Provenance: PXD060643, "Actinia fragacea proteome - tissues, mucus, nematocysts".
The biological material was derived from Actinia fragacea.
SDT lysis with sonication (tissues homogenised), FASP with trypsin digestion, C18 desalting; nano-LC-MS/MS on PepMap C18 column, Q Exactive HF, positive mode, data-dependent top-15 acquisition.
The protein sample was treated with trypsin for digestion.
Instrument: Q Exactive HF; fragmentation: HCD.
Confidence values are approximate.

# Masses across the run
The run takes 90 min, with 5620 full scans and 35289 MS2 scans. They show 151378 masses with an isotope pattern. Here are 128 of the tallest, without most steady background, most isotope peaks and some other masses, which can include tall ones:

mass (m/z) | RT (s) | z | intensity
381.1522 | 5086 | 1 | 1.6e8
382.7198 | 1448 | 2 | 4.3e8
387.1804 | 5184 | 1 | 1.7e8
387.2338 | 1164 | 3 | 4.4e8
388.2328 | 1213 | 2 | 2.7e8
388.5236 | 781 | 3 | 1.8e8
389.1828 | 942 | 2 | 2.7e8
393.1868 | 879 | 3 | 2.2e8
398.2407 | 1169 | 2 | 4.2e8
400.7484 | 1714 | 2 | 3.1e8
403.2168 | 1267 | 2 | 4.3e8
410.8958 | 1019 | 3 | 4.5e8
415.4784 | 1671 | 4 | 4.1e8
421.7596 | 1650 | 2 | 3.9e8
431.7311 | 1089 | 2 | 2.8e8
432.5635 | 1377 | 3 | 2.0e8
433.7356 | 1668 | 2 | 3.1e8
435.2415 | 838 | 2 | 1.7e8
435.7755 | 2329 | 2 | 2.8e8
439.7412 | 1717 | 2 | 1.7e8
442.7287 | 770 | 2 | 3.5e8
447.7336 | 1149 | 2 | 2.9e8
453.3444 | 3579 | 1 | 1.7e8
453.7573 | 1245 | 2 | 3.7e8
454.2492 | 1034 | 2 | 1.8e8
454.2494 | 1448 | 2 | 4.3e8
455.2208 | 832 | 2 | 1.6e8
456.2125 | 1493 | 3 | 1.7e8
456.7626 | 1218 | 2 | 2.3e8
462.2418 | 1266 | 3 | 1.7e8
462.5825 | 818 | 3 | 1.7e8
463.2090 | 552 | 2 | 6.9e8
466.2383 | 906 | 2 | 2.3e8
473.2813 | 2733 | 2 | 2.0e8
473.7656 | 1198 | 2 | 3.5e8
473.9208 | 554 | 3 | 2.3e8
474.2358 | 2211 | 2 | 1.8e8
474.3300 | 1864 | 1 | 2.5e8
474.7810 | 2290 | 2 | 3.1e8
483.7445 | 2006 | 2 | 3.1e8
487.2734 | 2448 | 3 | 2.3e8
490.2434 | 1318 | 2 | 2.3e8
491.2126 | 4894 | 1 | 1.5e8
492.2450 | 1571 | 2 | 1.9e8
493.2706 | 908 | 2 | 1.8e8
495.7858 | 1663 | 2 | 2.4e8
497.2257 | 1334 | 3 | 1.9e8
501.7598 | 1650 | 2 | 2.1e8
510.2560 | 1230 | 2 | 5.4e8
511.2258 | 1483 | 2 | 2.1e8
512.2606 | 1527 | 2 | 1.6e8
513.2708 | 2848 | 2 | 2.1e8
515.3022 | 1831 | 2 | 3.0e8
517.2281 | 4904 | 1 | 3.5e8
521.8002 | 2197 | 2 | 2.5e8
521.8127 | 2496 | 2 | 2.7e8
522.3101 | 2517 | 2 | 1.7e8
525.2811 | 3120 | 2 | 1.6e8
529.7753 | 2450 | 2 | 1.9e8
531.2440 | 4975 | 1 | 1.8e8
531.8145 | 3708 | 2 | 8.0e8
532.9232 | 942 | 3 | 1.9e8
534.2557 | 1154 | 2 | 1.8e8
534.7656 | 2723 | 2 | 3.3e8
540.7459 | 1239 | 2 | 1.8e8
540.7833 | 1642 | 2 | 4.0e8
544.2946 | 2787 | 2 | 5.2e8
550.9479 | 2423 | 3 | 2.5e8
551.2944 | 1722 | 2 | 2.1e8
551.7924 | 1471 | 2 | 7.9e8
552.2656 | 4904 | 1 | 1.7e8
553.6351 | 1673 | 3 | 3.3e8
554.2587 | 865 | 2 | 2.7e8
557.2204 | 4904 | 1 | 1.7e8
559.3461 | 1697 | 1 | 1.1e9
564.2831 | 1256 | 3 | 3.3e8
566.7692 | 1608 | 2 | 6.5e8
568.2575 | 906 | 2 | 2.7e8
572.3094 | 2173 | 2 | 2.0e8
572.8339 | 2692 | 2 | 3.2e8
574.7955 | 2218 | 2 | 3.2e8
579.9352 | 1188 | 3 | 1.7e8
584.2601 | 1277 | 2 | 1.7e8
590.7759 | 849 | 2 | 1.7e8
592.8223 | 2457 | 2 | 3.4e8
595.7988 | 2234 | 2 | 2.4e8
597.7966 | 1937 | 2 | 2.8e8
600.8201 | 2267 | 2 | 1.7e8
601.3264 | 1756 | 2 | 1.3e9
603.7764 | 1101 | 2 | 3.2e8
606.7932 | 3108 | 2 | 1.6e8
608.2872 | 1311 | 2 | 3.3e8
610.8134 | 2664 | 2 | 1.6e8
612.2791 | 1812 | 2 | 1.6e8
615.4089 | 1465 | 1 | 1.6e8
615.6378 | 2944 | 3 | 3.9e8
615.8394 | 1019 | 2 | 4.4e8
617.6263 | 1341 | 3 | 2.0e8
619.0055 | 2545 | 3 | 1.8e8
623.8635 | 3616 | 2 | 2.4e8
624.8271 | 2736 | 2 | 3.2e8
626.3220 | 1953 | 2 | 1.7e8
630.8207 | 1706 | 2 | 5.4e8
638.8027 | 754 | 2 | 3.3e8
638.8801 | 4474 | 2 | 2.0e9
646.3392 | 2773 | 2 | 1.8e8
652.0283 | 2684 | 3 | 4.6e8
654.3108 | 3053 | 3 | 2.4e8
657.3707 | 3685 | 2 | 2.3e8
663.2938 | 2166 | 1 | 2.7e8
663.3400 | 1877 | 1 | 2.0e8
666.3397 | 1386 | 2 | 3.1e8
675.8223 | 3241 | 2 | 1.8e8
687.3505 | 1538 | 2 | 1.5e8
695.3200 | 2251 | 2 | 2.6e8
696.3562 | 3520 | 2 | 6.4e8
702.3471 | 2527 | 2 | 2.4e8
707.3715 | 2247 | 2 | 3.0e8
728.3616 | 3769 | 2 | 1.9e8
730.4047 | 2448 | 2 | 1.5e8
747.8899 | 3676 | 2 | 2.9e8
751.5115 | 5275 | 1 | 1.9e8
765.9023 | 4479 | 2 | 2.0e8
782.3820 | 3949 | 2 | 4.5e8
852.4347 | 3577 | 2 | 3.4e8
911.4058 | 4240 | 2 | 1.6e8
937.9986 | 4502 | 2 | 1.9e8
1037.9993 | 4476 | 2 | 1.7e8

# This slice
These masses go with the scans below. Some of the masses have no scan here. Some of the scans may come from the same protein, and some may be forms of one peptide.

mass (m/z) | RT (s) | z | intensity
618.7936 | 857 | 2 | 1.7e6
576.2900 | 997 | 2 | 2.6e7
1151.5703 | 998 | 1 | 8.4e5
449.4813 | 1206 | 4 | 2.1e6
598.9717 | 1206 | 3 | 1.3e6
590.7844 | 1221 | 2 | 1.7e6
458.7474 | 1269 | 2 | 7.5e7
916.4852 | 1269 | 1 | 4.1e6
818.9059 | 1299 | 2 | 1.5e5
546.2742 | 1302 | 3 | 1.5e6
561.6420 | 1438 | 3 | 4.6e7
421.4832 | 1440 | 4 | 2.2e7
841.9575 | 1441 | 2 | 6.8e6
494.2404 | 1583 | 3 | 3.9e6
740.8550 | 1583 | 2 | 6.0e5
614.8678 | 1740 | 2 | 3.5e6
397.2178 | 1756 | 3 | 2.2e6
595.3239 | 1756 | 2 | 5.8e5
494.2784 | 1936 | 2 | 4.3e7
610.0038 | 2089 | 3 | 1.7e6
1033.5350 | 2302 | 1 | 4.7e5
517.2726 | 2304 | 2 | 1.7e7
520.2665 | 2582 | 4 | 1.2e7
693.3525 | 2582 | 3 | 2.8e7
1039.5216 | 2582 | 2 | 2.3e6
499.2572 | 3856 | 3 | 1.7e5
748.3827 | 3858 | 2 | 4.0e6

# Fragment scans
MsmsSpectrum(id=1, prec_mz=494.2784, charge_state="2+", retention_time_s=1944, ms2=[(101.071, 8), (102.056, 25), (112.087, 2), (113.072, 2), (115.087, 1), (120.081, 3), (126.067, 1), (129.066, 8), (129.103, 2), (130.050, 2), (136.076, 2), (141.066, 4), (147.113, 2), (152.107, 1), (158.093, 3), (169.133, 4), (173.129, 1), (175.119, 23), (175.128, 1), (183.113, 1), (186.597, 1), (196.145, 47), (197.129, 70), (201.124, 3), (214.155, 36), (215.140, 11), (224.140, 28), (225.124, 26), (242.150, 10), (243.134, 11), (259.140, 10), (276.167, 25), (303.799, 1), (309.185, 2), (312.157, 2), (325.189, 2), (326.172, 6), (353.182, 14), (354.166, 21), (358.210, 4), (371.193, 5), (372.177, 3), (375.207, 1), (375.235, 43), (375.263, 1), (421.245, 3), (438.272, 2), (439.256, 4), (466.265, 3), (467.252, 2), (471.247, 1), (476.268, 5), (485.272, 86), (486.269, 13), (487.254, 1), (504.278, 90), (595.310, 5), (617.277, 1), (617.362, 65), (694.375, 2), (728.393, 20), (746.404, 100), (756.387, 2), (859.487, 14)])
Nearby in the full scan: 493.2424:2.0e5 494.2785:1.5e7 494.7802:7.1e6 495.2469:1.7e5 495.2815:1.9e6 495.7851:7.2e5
Sequences that fit: unknown

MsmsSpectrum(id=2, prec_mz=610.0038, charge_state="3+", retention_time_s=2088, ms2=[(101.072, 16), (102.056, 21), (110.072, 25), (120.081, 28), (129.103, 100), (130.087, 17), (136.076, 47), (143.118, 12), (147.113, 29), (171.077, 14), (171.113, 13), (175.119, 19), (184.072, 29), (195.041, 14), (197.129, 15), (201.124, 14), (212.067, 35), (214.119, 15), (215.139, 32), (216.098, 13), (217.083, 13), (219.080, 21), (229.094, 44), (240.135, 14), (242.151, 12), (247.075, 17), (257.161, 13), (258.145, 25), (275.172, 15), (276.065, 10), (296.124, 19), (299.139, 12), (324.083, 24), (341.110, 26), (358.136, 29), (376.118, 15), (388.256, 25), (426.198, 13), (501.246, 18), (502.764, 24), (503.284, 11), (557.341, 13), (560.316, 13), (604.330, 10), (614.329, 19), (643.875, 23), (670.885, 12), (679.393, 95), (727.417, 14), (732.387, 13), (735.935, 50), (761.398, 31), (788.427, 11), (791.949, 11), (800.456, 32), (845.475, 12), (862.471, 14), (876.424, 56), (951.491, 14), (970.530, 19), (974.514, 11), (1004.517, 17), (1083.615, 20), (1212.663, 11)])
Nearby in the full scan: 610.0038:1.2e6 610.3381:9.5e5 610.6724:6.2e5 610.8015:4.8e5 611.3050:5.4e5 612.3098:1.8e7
Sequences that fit:
1) NNEIASLRADKLDLQK | 99%
Protein: Major antigen-like (LOC116302485, A0A6P8ILG1, Actinia tenebrosa)
Peak assignments: [(101.072, "immonium Q"), (102.056, "immonium E"), (129.103, "y1-H2O+"), (130.087, "y1-NH3+"), (147.113, "y1+"), (212.067, "b2-NH3+"), (229.094, "b2+"), (257.161, "y2-H2O+"), (258.145, "y2-NH3+"), (275.172, "y2+"), (341.110, "b3-NH3+"), (358.136, "b3+"), (388.256, "y3+"), (503.284, "y4+"), (604.330, "precursor-NH3+++"), (643.875, "y11++"), (670.885, "y12-NH3++"), (679.393, "y12++"), (727.417, "y13-NH3++"), (735.935, "y13++"), (791.949, "y14-NH3++"), (800.456, "y14++")]

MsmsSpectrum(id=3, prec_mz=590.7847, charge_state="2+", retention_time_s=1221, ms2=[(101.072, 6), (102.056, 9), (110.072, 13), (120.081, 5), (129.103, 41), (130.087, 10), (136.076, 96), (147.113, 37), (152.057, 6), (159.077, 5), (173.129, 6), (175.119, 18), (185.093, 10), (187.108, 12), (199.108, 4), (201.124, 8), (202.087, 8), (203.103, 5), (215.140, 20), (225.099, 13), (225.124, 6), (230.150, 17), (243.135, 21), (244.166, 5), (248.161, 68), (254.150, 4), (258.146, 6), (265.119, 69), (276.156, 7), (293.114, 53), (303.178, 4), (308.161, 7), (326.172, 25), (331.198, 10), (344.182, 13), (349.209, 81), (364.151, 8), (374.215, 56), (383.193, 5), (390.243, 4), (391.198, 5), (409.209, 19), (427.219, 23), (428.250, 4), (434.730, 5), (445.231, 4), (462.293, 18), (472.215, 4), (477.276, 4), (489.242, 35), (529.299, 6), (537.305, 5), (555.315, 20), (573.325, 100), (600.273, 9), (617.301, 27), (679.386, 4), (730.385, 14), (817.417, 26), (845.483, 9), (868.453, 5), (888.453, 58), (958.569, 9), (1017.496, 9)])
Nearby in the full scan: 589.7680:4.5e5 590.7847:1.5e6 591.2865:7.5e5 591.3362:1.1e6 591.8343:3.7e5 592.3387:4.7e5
Sequences that fit:
1) YEASLQN[Deamidated]AQR | 98%
Protein: Major antigen-like (LOC116302485, A0A6P8ILG1, Actinia tenebrosa)
Peak assignments: [(101.072, "immonium Q"), (102.056, "immonium E"), (136.076, "immonium Y"), (159.077, "internal AS"), (173.129, "internal SL-CO"), (175.119, "y1+"), (201.124, "internal SL"), (265.119, "a2+"), (293.114, "b2+"), (303.178, "y2+"), (364.151, "b3+"), (374.215, "y3+"), (409.209, "y7++"), (472.215, "y4-NH3+"), (489.242, "y4+"), (600.273, "y5-NH3+"), (617.301, "y5+"), (730.385, "y6+"), (817.417, "y7+"), (888.453, "y8+"), (1017.496, "y9+")]

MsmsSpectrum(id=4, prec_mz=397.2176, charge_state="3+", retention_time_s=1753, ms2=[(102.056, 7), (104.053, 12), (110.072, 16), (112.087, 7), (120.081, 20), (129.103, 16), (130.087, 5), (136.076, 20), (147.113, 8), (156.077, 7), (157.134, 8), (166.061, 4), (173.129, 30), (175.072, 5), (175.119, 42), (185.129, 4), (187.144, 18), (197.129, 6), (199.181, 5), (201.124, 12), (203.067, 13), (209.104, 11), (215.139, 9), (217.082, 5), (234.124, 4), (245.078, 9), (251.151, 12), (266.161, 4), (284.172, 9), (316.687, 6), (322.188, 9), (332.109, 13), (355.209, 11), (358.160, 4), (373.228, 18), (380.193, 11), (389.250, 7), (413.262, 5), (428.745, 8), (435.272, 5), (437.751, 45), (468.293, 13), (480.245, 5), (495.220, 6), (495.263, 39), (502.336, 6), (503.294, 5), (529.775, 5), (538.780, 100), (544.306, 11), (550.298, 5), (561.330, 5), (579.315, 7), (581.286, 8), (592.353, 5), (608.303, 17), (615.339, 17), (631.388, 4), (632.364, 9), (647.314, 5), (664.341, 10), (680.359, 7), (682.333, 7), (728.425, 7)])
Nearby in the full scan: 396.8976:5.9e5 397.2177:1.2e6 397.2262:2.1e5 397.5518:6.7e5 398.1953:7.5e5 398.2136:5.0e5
Sequences that fit:
1) LSDELAMVRR | 99%
Protein: Major antigen-like (LOC116302485, A0A6P8ILG1, Actinia tenebrosa)
Peak assignments: [(102.056, "immonium E"), (104.053, "immonium M"), (112.087, "immonium R-NH3"), (157.134, "internal LA-CO"), (173.129, "a2+"), (175.072, "internal SD-CO"), (175.119, "y1+"), (185.129, "internal LA"), (201.124, "b2+"), (203.067, "internal SD"), (217.082, "internal DE-CO"), (245.078, "internal DE"), (316.687, "y5++"), (332.109, "internal SDE"), (358.160, "internal DEL"), (373.228, "y6++"), (413.262, "y3-NH3+"), (428.745, "y7-H2O++"), (437.751, "y7++"), (495.263, "y8++"), (529.775, "y9-H2O++"), (538.780, "y9++"), (544.306, "y4-NH3+"), (561.330, "y4+"), (615.339, "y5-NH3+"), (632.364, "y5+"), (728.425, "y6-NH3+")]

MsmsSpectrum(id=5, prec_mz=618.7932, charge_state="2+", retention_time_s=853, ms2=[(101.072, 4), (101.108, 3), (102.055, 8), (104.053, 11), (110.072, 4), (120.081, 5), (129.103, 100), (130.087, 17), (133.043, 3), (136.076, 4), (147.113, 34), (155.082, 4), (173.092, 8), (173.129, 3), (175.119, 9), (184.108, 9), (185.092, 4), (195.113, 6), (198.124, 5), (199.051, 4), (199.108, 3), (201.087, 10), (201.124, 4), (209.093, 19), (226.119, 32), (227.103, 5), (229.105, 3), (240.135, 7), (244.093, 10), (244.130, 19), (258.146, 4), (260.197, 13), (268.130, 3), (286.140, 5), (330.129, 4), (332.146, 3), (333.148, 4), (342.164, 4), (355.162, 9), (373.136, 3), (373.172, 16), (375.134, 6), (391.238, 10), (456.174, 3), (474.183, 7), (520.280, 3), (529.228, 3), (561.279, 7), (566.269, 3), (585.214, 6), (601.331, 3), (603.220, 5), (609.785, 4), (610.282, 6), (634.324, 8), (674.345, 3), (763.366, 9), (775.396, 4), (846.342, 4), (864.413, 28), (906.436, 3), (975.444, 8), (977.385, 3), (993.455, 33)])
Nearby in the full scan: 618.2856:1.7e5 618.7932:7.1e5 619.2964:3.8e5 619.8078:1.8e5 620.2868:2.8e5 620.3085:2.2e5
Sequences that fit:
1) DKETENEMLK | 99%
Protein: Major antigen-like (LOC116302485, A0A6P8ILG1, Actinia tenebrosa)
Peak assignments: [(101.108, "immonium K"), (102.055, "immonium E"), (104.053, "immonium M"), (129.103, "y1-H2O+"), (130.087, "y1-NH3+"), (147.113, "y1+"), (226.119, "b2-H2O+"), (227.103, "b2-NH3+"), (240.135, "internal KE-H2O"), (244.093, "internal EN"), (244.130, "b2+"), (258.146, "internal KE"), (260.197, "y2+"), (355.162, "b3-H2O+"), (373.136, "internal ENE"), (373.172, "b3+"), (375.134, "internal NEM"), (391.238, "y3+"), (474.183, "internal ETEN"), (520.280, "y4+"), (561.279, "y9++"), (609.785, "precursor-H2O++"), (610.282, "precursor-NH3++"), (634.324, "y5+"), (763.366, "y6+"), (846.342, "b7+"), (864.413, "y7+"), (975.444, "y8-H2O+"), (977.385, "b8+"), (993.455, "y8+")]

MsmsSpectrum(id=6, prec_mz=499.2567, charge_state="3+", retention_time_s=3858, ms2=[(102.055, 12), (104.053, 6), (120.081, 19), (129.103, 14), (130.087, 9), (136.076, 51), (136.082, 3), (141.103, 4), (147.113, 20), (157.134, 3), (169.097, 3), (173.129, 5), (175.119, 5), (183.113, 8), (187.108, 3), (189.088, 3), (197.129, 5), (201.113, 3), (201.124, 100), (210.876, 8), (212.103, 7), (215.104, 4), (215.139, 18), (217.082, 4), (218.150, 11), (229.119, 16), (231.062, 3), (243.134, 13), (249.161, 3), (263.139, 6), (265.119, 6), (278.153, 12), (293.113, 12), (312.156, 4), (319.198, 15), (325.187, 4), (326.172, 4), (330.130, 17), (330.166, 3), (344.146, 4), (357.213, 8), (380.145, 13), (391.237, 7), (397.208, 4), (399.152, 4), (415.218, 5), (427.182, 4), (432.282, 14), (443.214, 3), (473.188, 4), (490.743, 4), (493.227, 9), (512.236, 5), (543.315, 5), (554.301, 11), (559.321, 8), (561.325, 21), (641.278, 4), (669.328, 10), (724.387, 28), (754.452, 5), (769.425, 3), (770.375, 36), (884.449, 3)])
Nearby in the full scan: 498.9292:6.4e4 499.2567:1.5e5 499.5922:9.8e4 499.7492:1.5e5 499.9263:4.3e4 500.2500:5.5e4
Sequences that fit:
1) VN[Deamidated]DLESLYEITAK | 98%
Protein: Major antigen-like (LOC116302485, A0A6P8ILG1, Actinia tenebrosa)
Peak assignments: [(102.055, "immonium E"), (129.103, "y1-H2O+"), (130.087, "y1-NH3+"), (136.076, "immonium Y"), (147.113, "y1+"), (187.108, "a2+"), (189.088, "internal ES-CO"), (197.129, "internal IT-H2O"), (201.124, "y2-NH3+"), (215.104, "b2+"), (215.139, "internal IT"), (217.082, "internal ES"), (218.150, "y2+"), (229.119, "internal DL"), (231.062, "internal N[Deamidated]D"), (243.134, "internal LE"), (265.119, "internal YE-CO"), (293.113, "internal YE"), (312.156, "internal LES-H2O"), (319.198, "y3+"), (330.130, "b3+"), (330.166, "internal LES"), (344.146, "internal N[Deamidated]DL"), (415.218, "a4+"), (432.282, "y4+"), (443.214, "b4+"), (473.188, "internal N[Deamidated]DLE"), (493.227, "internal ESLY"), (543.315, "y5-H2O+"), (561.325, "y5+"), (641.278, "b6-H2O+"), (724.387, "y6+")]

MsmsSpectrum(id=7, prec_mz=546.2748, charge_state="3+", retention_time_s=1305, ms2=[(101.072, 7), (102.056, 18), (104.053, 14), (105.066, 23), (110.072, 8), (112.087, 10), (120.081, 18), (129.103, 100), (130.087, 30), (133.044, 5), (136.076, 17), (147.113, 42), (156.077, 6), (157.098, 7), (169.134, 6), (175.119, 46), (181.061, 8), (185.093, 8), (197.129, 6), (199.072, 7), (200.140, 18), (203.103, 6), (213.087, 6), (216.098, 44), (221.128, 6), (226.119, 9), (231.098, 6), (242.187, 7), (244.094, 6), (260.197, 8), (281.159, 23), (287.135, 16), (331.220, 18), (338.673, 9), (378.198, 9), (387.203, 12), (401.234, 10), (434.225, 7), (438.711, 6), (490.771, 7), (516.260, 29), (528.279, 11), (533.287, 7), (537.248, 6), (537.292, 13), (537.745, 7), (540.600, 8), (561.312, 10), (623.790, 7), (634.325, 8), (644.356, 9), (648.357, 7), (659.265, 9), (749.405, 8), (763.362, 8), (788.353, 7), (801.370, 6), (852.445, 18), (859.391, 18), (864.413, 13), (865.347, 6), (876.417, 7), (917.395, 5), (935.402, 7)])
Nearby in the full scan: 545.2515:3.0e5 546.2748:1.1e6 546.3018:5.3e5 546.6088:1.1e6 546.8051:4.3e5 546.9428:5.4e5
Relative to scan 5, this peptide measures about 400.23 Da heavier. Shared peaks include scan 5's y1+, y2+, y5+, y6+ and y7+. Moved by the same mass: scan 5's b2+ to 644.356 (b5+ here).
Sequences that fit:
1) RLMDKETENEMLK | 99%
Protein: Major antigen-like (LOC116302485, A0A6P8ILG1, Actinia tenebrosa)
Peak assignments: [(102.056, "immonium E"), (104.053, "immonium M"), (112.087, "immonium R-NH3"), (129.103, "y1-H2O+"), (130.087, "y1-NH3+"), (147.113, "y1+"), (242.187, "y2-H2O+"), (260.197, "y2+"), (378.198, "b6-H2O++"), (387.203, "b6++"), (401.234, "b3+"), (516.260, "b4+"), (540.600, "precursor-NH3+++"), (623.790, "b10++"), (634.325, "y5+"), (644.356, "b5+"), (763.362, "y6+"), (864.413, "y7+")]

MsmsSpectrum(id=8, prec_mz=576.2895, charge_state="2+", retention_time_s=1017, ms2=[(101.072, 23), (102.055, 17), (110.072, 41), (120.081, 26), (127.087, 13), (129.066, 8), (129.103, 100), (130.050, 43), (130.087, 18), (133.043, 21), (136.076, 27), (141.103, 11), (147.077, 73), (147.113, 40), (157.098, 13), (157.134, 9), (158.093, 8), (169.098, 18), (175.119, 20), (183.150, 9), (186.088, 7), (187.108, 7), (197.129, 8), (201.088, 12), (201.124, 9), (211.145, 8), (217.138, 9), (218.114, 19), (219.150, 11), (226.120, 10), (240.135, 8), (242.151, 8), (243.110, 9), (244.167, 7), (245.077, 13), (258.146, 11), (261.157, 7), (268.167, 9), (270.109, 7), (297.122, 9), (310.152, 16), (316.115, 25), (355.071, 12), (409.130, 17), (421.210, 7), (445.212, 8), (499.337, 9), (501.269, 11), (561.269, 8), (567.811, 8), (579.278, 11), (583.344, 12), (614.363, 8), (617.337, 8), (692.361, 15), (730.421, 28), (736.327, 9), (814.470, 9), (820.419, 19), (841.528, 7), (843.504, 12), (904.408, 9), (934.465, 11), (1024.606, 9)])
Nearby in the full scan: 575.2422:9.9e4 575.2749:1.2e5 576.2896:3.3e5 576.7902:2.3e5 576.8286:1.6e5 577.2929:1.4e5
Sequences that fit:
1) KYEASLQNAQ | 98%
Protein: Major antigen-like (LOC116302485, A0A6P8ILG1, Actinia tenebrosa)
Peak assignments: [(101.072, "immonium Q"), (102.055, "immonium E"), (129.066, "y1-H2O+"), (130.050, "y1-NH3+"), (136.076, "immonium Y"), (147.077, "y1+"), (201.088, "y2-NH3+"), (218.114, "y2+"), (421.210, "b3+"), (561.269, "b5-H2O+"), (579.278, "b5+"), (692.361, "b6+"), (820.419, "b7+"), (934.465, "b8+")]

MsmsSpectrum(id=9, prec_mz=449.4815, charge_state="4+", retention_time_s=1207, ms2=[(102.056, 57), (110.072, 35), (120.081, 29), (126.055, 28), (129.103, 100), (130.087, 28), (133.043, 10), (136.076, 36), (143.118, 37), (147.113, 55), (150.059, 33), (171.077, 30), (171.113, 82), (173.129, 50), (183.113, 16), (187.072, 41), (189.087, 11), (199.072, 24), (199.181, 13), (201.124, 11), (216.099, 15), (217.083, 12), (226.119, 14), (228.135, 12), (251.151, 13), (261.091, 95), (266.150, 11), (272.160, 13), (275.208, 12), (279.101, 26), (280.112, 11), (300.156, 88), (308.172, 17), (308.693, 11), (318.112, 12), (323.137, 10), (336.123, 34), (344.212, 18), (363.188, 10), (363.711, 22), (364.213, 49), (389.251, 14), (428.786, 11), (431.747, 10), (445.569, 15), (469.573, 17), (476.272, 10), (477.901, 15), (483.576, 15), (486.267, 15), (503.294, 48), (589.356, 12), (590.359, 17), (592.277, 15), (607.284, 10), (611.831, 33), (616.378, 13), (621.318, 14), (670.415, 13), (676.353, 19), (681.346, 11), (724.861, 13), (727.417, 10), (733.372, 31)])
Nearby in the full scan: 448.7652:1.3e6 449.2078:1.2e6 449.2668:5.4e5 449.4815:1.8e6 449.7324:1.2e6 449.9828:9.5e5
Sequences that fit:
1) ESINEYRTDALNNKK | 99%
Protein: Major antigen-like (LOC116302485, A0A6P8ILG1, Actinia tenebrosa)
Peak assignments: [(102.056, "a1+"), (129.103, "y1-H2O+"), (130.087, "y1-NH3+"), (136.076, "immonium Y"), (147.113, "y1+"), (189.087, "a2+"), (199.072, "b2-H2O+"), (217.083, "b2+"), (275.208, "y2+"), (300.156, "internal DAL"), (308.693, "y5++"), (344.212, "y6++"), (389.251, "y3+"), (486.267, "y4-NH3+"), (503.294, "y4+"), (611.831, "y10++"), (616.378, "y5+"), (676.353, "y11++"), (724.861, "y12-NH3++"), (733.372, "y12++")]

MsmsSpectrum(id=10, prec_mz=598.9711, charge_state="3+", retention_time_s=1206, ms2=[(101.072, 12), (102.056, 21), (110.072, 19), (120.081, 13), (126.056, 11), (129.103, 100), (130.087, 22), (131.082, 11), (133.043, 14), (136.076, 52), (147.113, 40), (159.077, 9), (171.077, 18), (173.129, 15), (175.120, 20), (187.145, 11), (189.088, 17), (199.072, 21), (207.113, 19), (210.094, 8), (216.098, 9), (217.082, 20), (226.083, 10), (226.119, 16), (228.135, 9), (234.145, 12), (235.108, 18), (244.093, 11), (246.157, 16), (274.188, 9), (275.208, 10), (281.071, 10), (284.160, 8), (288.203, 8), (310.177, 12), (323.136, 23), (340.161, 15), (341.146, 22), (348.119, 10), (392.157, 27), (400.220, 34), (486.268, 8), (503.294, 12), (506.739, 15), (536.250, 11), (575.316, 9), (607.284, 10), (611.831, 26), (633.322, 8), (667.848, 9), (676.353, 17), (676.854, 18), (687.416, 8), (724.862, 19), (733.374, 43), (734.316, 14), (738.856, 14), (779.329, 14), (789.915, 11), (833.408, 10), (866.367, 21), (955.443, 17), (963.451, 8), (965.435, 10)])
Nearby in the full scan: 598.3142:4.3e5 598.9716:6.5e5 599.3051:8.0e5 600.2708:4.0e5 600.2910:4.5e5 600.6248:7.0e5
The same neutral mass as scan 9, at another charge and at about the same time. The peaks in common include that scan's b2+, y1+, y2+, y4+, y10++, y11++ and y12++.
Sequences that fit:
1) ESINEYRTDALNNKK | 99%
Protein: Major antigen-like (LOC116302485, A0A6P8ILG1, Actinia tenebrosa)
Peak assignments: [(102.056, "a1+"), (129.103, "y1-H2O+"), (130.087, "y1-NH3+"), (136.076, "immonium Y"), (147.113, "y1+"), (189.088, "a2+"), (199.072, "b2-H2O+"), (217.082, "b2+"), (275.208, "y2+"), (486.268, "y4-NH3+"), (503.294, "y4+"), (536.250, "internal YRTD"), (611.831, "y10++"), (676.353, "y11++"), (676.854, "y11++ M+1"), (687.416, "y6+"), (724.862, "y12-NH3++"), (733.374, "y12++"), (789.915, "y13++")]

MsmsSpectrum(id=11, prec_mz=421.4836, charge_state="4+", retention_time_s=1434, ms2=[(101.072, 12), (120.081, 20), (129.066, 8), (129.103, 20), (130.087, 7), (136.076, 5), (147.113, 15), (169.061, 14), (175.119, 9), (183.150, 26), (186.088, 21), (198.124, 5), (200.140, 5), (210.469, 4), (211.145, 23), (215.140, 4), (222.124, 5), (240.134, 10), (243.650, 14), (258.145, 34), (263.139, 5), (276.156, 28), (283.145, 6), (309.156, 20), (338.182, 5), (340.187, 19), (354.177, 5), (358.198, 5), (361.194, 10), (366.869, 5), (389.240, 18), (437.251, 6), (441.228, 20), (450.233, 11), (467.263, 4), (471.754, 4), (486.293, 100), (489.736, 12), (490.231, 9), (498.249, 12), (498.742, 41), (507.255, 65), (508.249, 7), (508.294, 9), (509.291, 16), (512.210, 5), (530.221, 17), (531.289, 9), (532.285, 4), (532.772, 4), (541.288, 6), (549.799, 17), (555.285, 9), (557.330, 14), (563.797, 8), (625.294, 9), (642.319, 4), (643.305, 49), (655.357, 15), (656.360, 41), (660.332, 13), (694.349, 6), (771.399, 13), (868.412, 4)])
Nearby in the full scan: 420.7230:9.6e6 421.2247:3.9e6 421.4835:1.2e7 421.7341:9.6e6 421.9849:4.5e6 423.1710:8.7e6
Sequences that fit:
1) ERDELKQNIAPLEK | 99%
Protein: Major antigen-like (LOC116302485, A0A6P8ILG1, Actinia tenebrosa)
Peak assignments: [(101.072, "immonium Q"), (129.103, "y1-H2O+"), (130.087, "y1-NH3+"), (147.113, "y1+"), (183.150, "internal PL-CO"), (211.145, "internal PL"), (243.650, "y4++"), (258.145, "y2-H2O+"), (276.156, "y2+"), (340.187, "internal PLE"), (389.240, "y3+"), (441.228, "b7-H2O++"), (450.233, "b7++"), (486.293, "y4+"), (498.249, "b8-H2O++"), (498.742, "b8-NH3++"), (507.255, "b8++"), (512.210, "b4-H2O+"), (530.221, "b4+"), (555.285, "b9-NH3++"), (557.330, "y5+"), (563.797, "b9++"), (625.294, "b5-H2O+"), (643.305, "b5+"), (771.399, "b6+")]

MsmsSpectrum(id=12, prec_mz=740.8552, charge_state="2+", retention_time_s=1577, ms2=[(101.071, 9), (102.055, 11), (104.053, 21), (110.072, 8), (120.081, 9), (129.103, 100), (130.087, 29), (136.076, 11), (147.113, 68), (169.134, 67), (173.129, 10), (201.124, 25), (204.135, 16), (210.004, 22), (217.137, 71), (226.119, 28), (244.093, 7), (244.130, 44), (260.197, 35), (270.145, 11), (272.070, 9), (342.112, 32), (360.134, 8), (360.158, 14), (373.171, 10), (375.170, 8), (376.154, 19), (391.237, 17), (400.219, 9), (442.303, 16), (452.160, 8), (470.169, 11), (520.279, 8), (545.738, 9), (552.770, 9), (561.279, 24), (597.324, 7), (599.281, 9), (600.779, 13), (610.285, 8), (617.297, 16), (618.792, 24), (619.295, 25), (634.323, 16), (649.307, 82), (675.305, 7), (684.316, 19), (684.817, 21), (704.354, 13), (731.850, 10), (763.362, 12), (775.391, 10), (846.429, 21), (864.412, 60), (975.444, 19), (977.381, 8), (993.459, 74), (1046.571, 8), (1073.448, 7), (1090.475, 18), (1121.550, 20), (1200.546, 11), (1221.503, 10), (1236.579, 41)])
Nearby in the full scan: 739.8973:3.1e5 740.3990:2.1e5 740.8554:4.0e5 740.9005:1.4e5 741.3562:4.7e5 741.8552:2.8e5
Against scan 7, this peptide measures about 156.11 Da lighter. Recurring here: scan 7's y1+, y2+, y5+, y6+ and y7+. Moved by the same mass, divided by the ion's charge: that scan's b4+ to 360.158 (b3+ here), b10++ to 545.738 (b9++ here).
Sequences that fit:
1) LMDKETENEMLK | 99%
Protein: Major antigen-like (LOC116302485, A0A6P8ILG1, Actinia tenebrosa)
Peak assignments: [(102.055, "immonium E"), (104.053, "immonium M"), (129.103, "y1-H2O+"), (130.087, "y1-NH3+"), (147.113, "y1+"), (217.137, "a2+"), (244.093, "internal EN"), (244.130, "internal DK"), (260.197, "y2+"), (360.158, "b3+"), (373.171, "internal DKE"), (375.170, "internal MDK"), (391.237, "y3+"), (520.279, "y4+"), (545.738, "b9++"), (552.770, "y9-NH3++"), (561.279, "y9++"), (599.281, "b5-H2O+"), (610.285, "y10-NH3++"), (617.297, "b5+"), (618.792, "y10++"), (619.295, "y10++ M+1"), (634.323, "y5+"), (675.305, "y11-H2O++"), (684.316, "y11++"), (684.817, "y11++ M+1"), (731.850, "precursor-H2O++"), (763.362, "y6+"), (864.412, "y7+"), (975.444, "y8-H2O+"), (993.459, "y8+"), (1073.448, "b9-NH3+"), (1090.475, "b9+"), (1121.550, "y9+"), (1221.503, "b10+"), (1236.579, "y10+")]

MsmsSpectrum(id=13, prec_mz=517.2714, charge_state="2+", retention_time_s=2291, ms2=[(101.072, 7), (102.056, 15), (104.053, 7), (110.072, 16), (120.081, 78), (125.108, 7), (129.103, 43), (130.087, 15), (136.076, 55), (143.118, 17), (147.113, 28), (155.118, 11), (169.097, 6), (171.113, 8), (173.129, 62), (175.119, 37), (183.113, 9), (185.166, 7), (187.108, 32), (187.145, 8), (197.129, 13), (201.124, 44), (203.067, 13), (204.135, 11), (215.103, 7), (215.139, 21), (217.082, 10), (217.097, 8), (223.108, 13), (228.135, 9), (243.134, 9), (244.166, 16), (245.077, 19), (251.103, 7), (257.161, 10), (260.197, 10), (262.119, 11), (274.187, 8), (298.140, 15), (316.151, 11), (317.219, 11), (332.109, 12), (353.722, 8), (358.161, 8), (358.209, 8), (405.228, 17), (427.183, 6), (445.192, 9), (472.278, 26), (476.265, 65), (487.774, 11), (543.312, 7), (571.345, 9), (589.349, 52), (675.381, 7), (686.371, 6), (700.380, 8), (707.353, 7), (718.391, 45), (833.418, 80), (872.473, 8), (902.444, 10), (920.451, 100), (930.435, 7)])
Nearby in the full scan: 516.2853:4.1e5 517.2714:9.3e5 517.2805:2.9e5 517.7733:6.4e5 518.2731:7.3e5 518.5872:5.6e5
Relative to scan 4, this peptide measures about 156.10 Da lighter. The peaks in common include that scan's b2+ and y1+. Shifted by that mass: scan 4's y4+ to 405.228 (y3+ here), y5+ to 476.265 (y4+ here).
Sequences that fit:
1) LSDELAMVR | 99%
Protein: Major antigen-like (LOC116302485, A0A6P8ILG1, Actinia tenebrosa)
Peak assignments: [(102.056, "immonium E"), (104.053, "immonium M"), (173.129, "a2+"), (175.119, "y1+"), (183.113, "b2-H2O+"), (201.124, "b2+"), (203.067, "internal SD"), (215.139, "internal EL-CO"), (217.082, "internal DE-CO"), (243.134, "internal EL"), (245.077, "internal DE"), (257.161, "y2-NH3+"), (274.187, "y2+"), (298.140, "b3-H2O+"), (316.151, "b3+"), (332.109, "internal SDE"), (358.161, "internal DEL"), (405.228, "y3+"), (427.183, "b4-H2O+"), (445.192, "b4+"), (476.265, "y4+"), (589.349, "y5+"), (700.380, "y6-H2O+"), (718.391, "y6+"), (833.418, "y7+"), (902.444, "y8-H2O+"), (920.451, "y8+")]

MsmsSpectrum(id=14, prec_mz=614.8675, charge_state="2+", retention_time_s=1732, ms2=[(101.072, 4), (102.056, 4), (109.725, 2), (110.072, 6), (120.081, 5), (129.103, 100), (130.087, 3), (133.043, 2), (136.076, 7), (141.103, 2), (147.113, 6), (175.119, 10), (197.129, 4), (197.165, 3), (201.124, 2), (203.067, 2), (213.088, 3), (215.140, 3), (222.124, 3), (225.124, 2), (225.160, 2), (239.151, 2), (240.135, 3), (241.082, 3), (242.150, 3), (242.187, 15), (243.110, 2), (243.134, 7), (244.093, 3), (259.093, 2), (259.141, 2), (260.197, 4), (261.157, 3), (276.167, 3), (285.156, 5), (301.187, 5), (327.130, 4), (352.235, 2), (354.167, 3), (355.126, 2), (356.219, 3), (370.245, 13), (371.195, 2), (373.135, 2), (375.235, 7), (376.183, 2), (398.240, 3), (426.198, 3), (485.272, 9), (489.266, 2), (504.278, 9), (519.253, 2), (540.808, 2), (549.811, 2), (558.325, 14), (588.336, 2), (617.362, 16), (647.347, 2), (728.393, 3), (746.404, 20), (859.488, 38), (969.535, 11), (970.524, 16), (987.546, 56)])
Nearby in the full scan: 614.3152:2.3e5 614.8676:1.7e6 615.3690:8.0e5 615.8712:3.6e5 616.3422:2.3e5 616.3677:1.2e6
Sequences that fit:
1) IKQLEVE[Methyl]VTR | 40%
2) IKQLE[Methyl]VEVTR | 15%
3) something unlisted | 45%
Protein: Major antigen-like (LOC116302485, A0A6P8ILG1, Actinia tenebrosa), if the peptide is right
Peak assignments for the leading candidate: [(101.072, "immonium Q"), (102.056, "immonium E"), (175.119, "y1+"), (201.124, "internal VT"), (215.140, "internal LE-CO"), (225.124, "internal LE-H2O"), (225.160, "b2-NH3+"), (242.150, "internal QL"), (242.187, "b2+"), (243.134, "internal LE"), (259.141, "y2-NH3+"), (276.167, "y2+"), (352.235, "b3-H2O+"), (370.245, "b3+"), (371.195, "internal QLE"), (375.235, "y3+"), (485.272, "y8-H2O++"), (549.811, "y9-NH3++"), (558.325, "y9++"), (617.362, "y5+"), (728.393, "y6-H2O+"), (746.404, "y6+"), (859.488, "y7+"), (969.535, "y8-H2O+"), (970.524, "y8-NH3+"), (987.546, "y8+")]

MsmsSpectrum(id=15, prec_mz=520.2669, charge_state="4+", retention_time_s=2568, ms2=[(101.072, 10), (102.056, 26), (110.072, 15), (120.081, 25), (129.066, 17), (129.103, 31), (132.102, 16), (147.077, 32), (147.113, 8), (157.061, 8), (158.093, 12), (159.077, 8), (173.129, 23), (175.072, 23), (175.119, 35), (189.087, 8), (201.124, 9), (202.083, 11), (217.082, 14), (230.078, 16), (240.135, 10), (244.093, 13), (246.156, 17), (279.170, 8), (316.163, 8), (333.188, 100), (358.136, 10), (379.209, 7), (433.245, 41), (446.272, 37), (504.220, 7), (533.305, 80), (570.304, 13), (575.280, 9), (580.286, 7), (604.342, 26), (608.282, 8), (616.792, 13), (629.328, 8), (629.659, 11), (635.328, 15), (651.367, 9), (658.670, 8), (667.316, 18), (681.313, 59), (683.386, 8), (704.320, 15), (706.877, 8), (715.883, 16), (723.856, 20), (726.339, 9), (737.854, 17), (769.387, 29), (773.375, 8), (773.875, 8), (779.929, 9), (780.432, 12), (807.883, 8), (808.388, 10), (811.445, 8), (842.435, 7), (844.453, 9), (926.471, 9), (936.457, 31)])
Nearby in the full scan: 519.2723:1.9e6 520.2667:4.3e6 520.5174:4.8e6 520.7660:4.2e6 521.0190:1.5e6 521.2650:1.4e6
Sequences that fit:
1) SSSEEKEALRDEIASLSAR | 99%
Protein: Major antigen-like (LOC116302485, A0A6P8ILG1, Actinia tenebrosa)
Peak assignments: [(102.056, "immonium E"), (147.077, "a2+"), (157.061, "b2-H2O+"), (158.093, "y1-NH3+"), (159.077, "internal AS"), (173.129, "internal SL-CO"), (175.072, "b2+"), (175.119, "y1+"), (189.087, "internal SE-CO"), (201.124, "internal SL"), (217.082, "internal SE"), (244.093, "b3-H2O+"), (246.156, "y2+"), (316.163, "y3-NH3+"), (333.188, "y3+"), (446.272, "y4+"), (533.305, "y5+"), (604.342, "y6+"), (608.282, "b11-NH3++"), (616.792, "b11++"), (635.328, "y17+++"), (651.367, "y12++"), (681.313, "b12++"), (706.877, "y13-H2O++"), (715.883, "y13++"), (737.854, "b13++"), (773.375, "b14++"), (773.875, "b14++ M+1"), (779.929, "y14++"), (780.432, "y14++ M+1"), (807.883, "b15-H2O++"), (808.388, "b15-H2O++ M+1"), (844.453, "y15++")]

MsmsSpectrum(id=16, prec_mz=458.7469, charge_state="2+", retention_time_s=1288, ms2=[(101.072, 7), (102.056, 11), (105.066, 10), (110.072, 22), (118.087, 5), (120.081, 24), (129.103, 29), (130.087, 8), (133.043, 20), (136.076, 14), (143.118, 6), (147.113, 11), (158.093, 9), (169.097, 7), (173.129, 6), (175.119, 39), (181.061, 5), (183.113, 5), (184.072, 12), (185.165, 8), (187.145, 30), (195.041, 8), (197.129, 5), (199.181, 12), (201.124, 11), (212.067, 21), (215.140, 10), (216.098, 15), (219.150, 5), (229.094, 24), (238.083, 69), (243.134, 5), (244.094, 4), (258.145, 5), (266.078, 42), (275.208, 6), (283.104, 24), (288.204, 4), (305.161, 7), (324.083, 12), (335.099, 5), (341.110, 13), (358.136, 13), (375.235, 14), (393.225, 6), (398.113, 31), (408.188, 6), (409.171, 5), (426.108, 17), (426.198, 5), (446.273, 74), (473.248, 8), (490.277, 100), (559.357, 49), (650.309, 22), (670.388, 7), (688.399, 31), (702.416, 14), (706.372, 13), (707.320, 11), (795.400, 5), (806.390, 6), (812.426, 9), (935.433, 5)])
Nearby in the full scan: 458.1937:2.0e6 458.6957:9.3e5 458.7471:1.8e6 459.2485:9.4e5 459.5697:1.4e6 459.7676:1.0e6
Sequences that fit:
1) NNEIASLR | 99%
Protein: Major antigen-like (LOC116302485, A0A6P8ILG1, Actinia tenebrosa)
Peak assignments: [(102.056, "immonium E"), (158.093, "y1-NH3+"), (175.119, "y1+"), (212.067, "b2-NH3+"), (229.094, "b2+"), (288.204, "y2+"), (341.110, "b3-NH3+"), (358.136, "b3+"), (375.235, "y3+"), (446.273, "y4+"), (559.357, "y5+"), (670.388, "y6-H2O+"), (688.399, "y6+")]

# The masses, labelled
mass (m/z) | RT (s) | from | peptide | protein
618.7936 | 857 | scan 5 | DKETENEMLK | Major antigen-like (A0A6P8ILG1)
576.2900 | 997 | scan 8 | KYEASLQNAQ | Major antigen-like (A0A6P8ILG1)
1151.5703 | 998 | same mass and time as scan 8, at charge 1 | KYEASLQNAQ | Major antigen-like (A0A6P8ILG1)
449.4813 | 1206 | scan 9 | ESINEYRTDALNNKK | Major antigen-like (A0A6P8ILG1)
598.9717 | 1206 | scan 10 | ESINEYRTDALNNKK | Major antigen-like (A0A6P8ILG1)
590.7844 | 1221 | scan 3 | YEASLQN[Deamidated]AQR | Major antigen-like (A0A6P8ILG1)
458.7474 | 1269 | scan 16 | NNEIASLR | Major antigen-like (A0A6P8ILG1)
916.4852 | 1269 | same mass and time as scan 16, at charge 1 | NNEIASLR | Major antigen-like (A0A6P8ILG1)
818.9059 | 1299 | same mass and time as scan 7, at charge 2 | RLMDKETENEMLK | Major antigen-like (A0A6P8ILG1)
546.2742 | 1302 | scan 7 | RLMDKETENEMLK | Major antigen-like (A0A6P8ILG1)
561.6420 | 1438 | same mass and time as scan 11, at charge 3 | ERDELKQNIAPLEK | Major antigen-like (A0A6P8ILG1)
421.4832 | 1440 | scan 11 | ERDELKQNIAPLEK | Major antigen-like (A0A6P8ILG1)
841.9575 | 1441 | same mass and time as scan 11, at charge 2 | ERDELKQNIAPLEK | Major antigen-like (A0A6P8ILG1)
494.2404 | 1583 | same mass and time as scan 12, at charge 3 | LMDKETENEMLK | Major antigen-like (A0A6P8ILG1)
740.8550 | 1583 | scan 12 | LMDKETENEMLK | Major antigen-like (A0A6P8ILG1)
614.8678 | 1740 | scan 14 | IKQLEVE[Methyl]VTR (only a guess) | Major antigen-like (A0A6P8ILG1), if the peptide is right
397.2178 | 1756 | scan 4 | LSDELAMVRR | Major antigen-like (A0A6P8ILG1)
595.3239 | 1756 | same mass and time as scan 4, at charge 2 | LSDELAMVRR | Major antigen-like (A0A6P8ILG1)
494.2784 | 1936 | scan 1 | unlabelled | -
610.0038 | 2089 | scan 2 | NNEIASLRADKLDLQK | Major antigen-like (A0A6P8ILG1)
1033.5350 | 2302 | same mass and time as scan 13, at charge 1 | LSDELAMVR | Major antigen-like (A0A6P8ILG1)
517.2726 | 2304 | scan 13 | LSDELAMVR | Major antigen-like (A0A6P8ILG1)
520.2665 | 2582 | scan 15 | SSSEEKEALRDEIASLSAR | Major antigen-like (A0A6P8ILG1)
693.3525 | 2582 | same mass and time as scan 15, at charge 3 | SSSEEKEALRDEIASLSAR | Major antigen-like (A0A6P8ILG1)
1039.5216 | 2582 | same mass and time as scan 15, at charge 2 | SSSEEKEALRDEIASLSAR | Major antigen-like (A0A6P8ILG1)
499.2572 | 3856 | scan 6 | VN[Deamidated]DLESLYEITAK | Major antigen-like (A0A6P8ILG1)
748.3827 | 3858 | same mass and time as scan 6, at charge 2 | VN[Deamidated]DLESLYEITAK | Major antigen-like (A0A6P8ILG1)

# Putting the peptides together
- Scans 2, 3, 4, 5, 6, 7, 8, 9, 10, 11, 12, 13, 15 and 16: 13 peptides of Major antigen-like (LOC116302485, A0A6P8ILG1, Actinia tenebrosa). These scans cover residues 118-140, 147-162, 206-224, 252-262, 283-297 and 460-486 of its 2835 residues. Scan 14 may belong here too.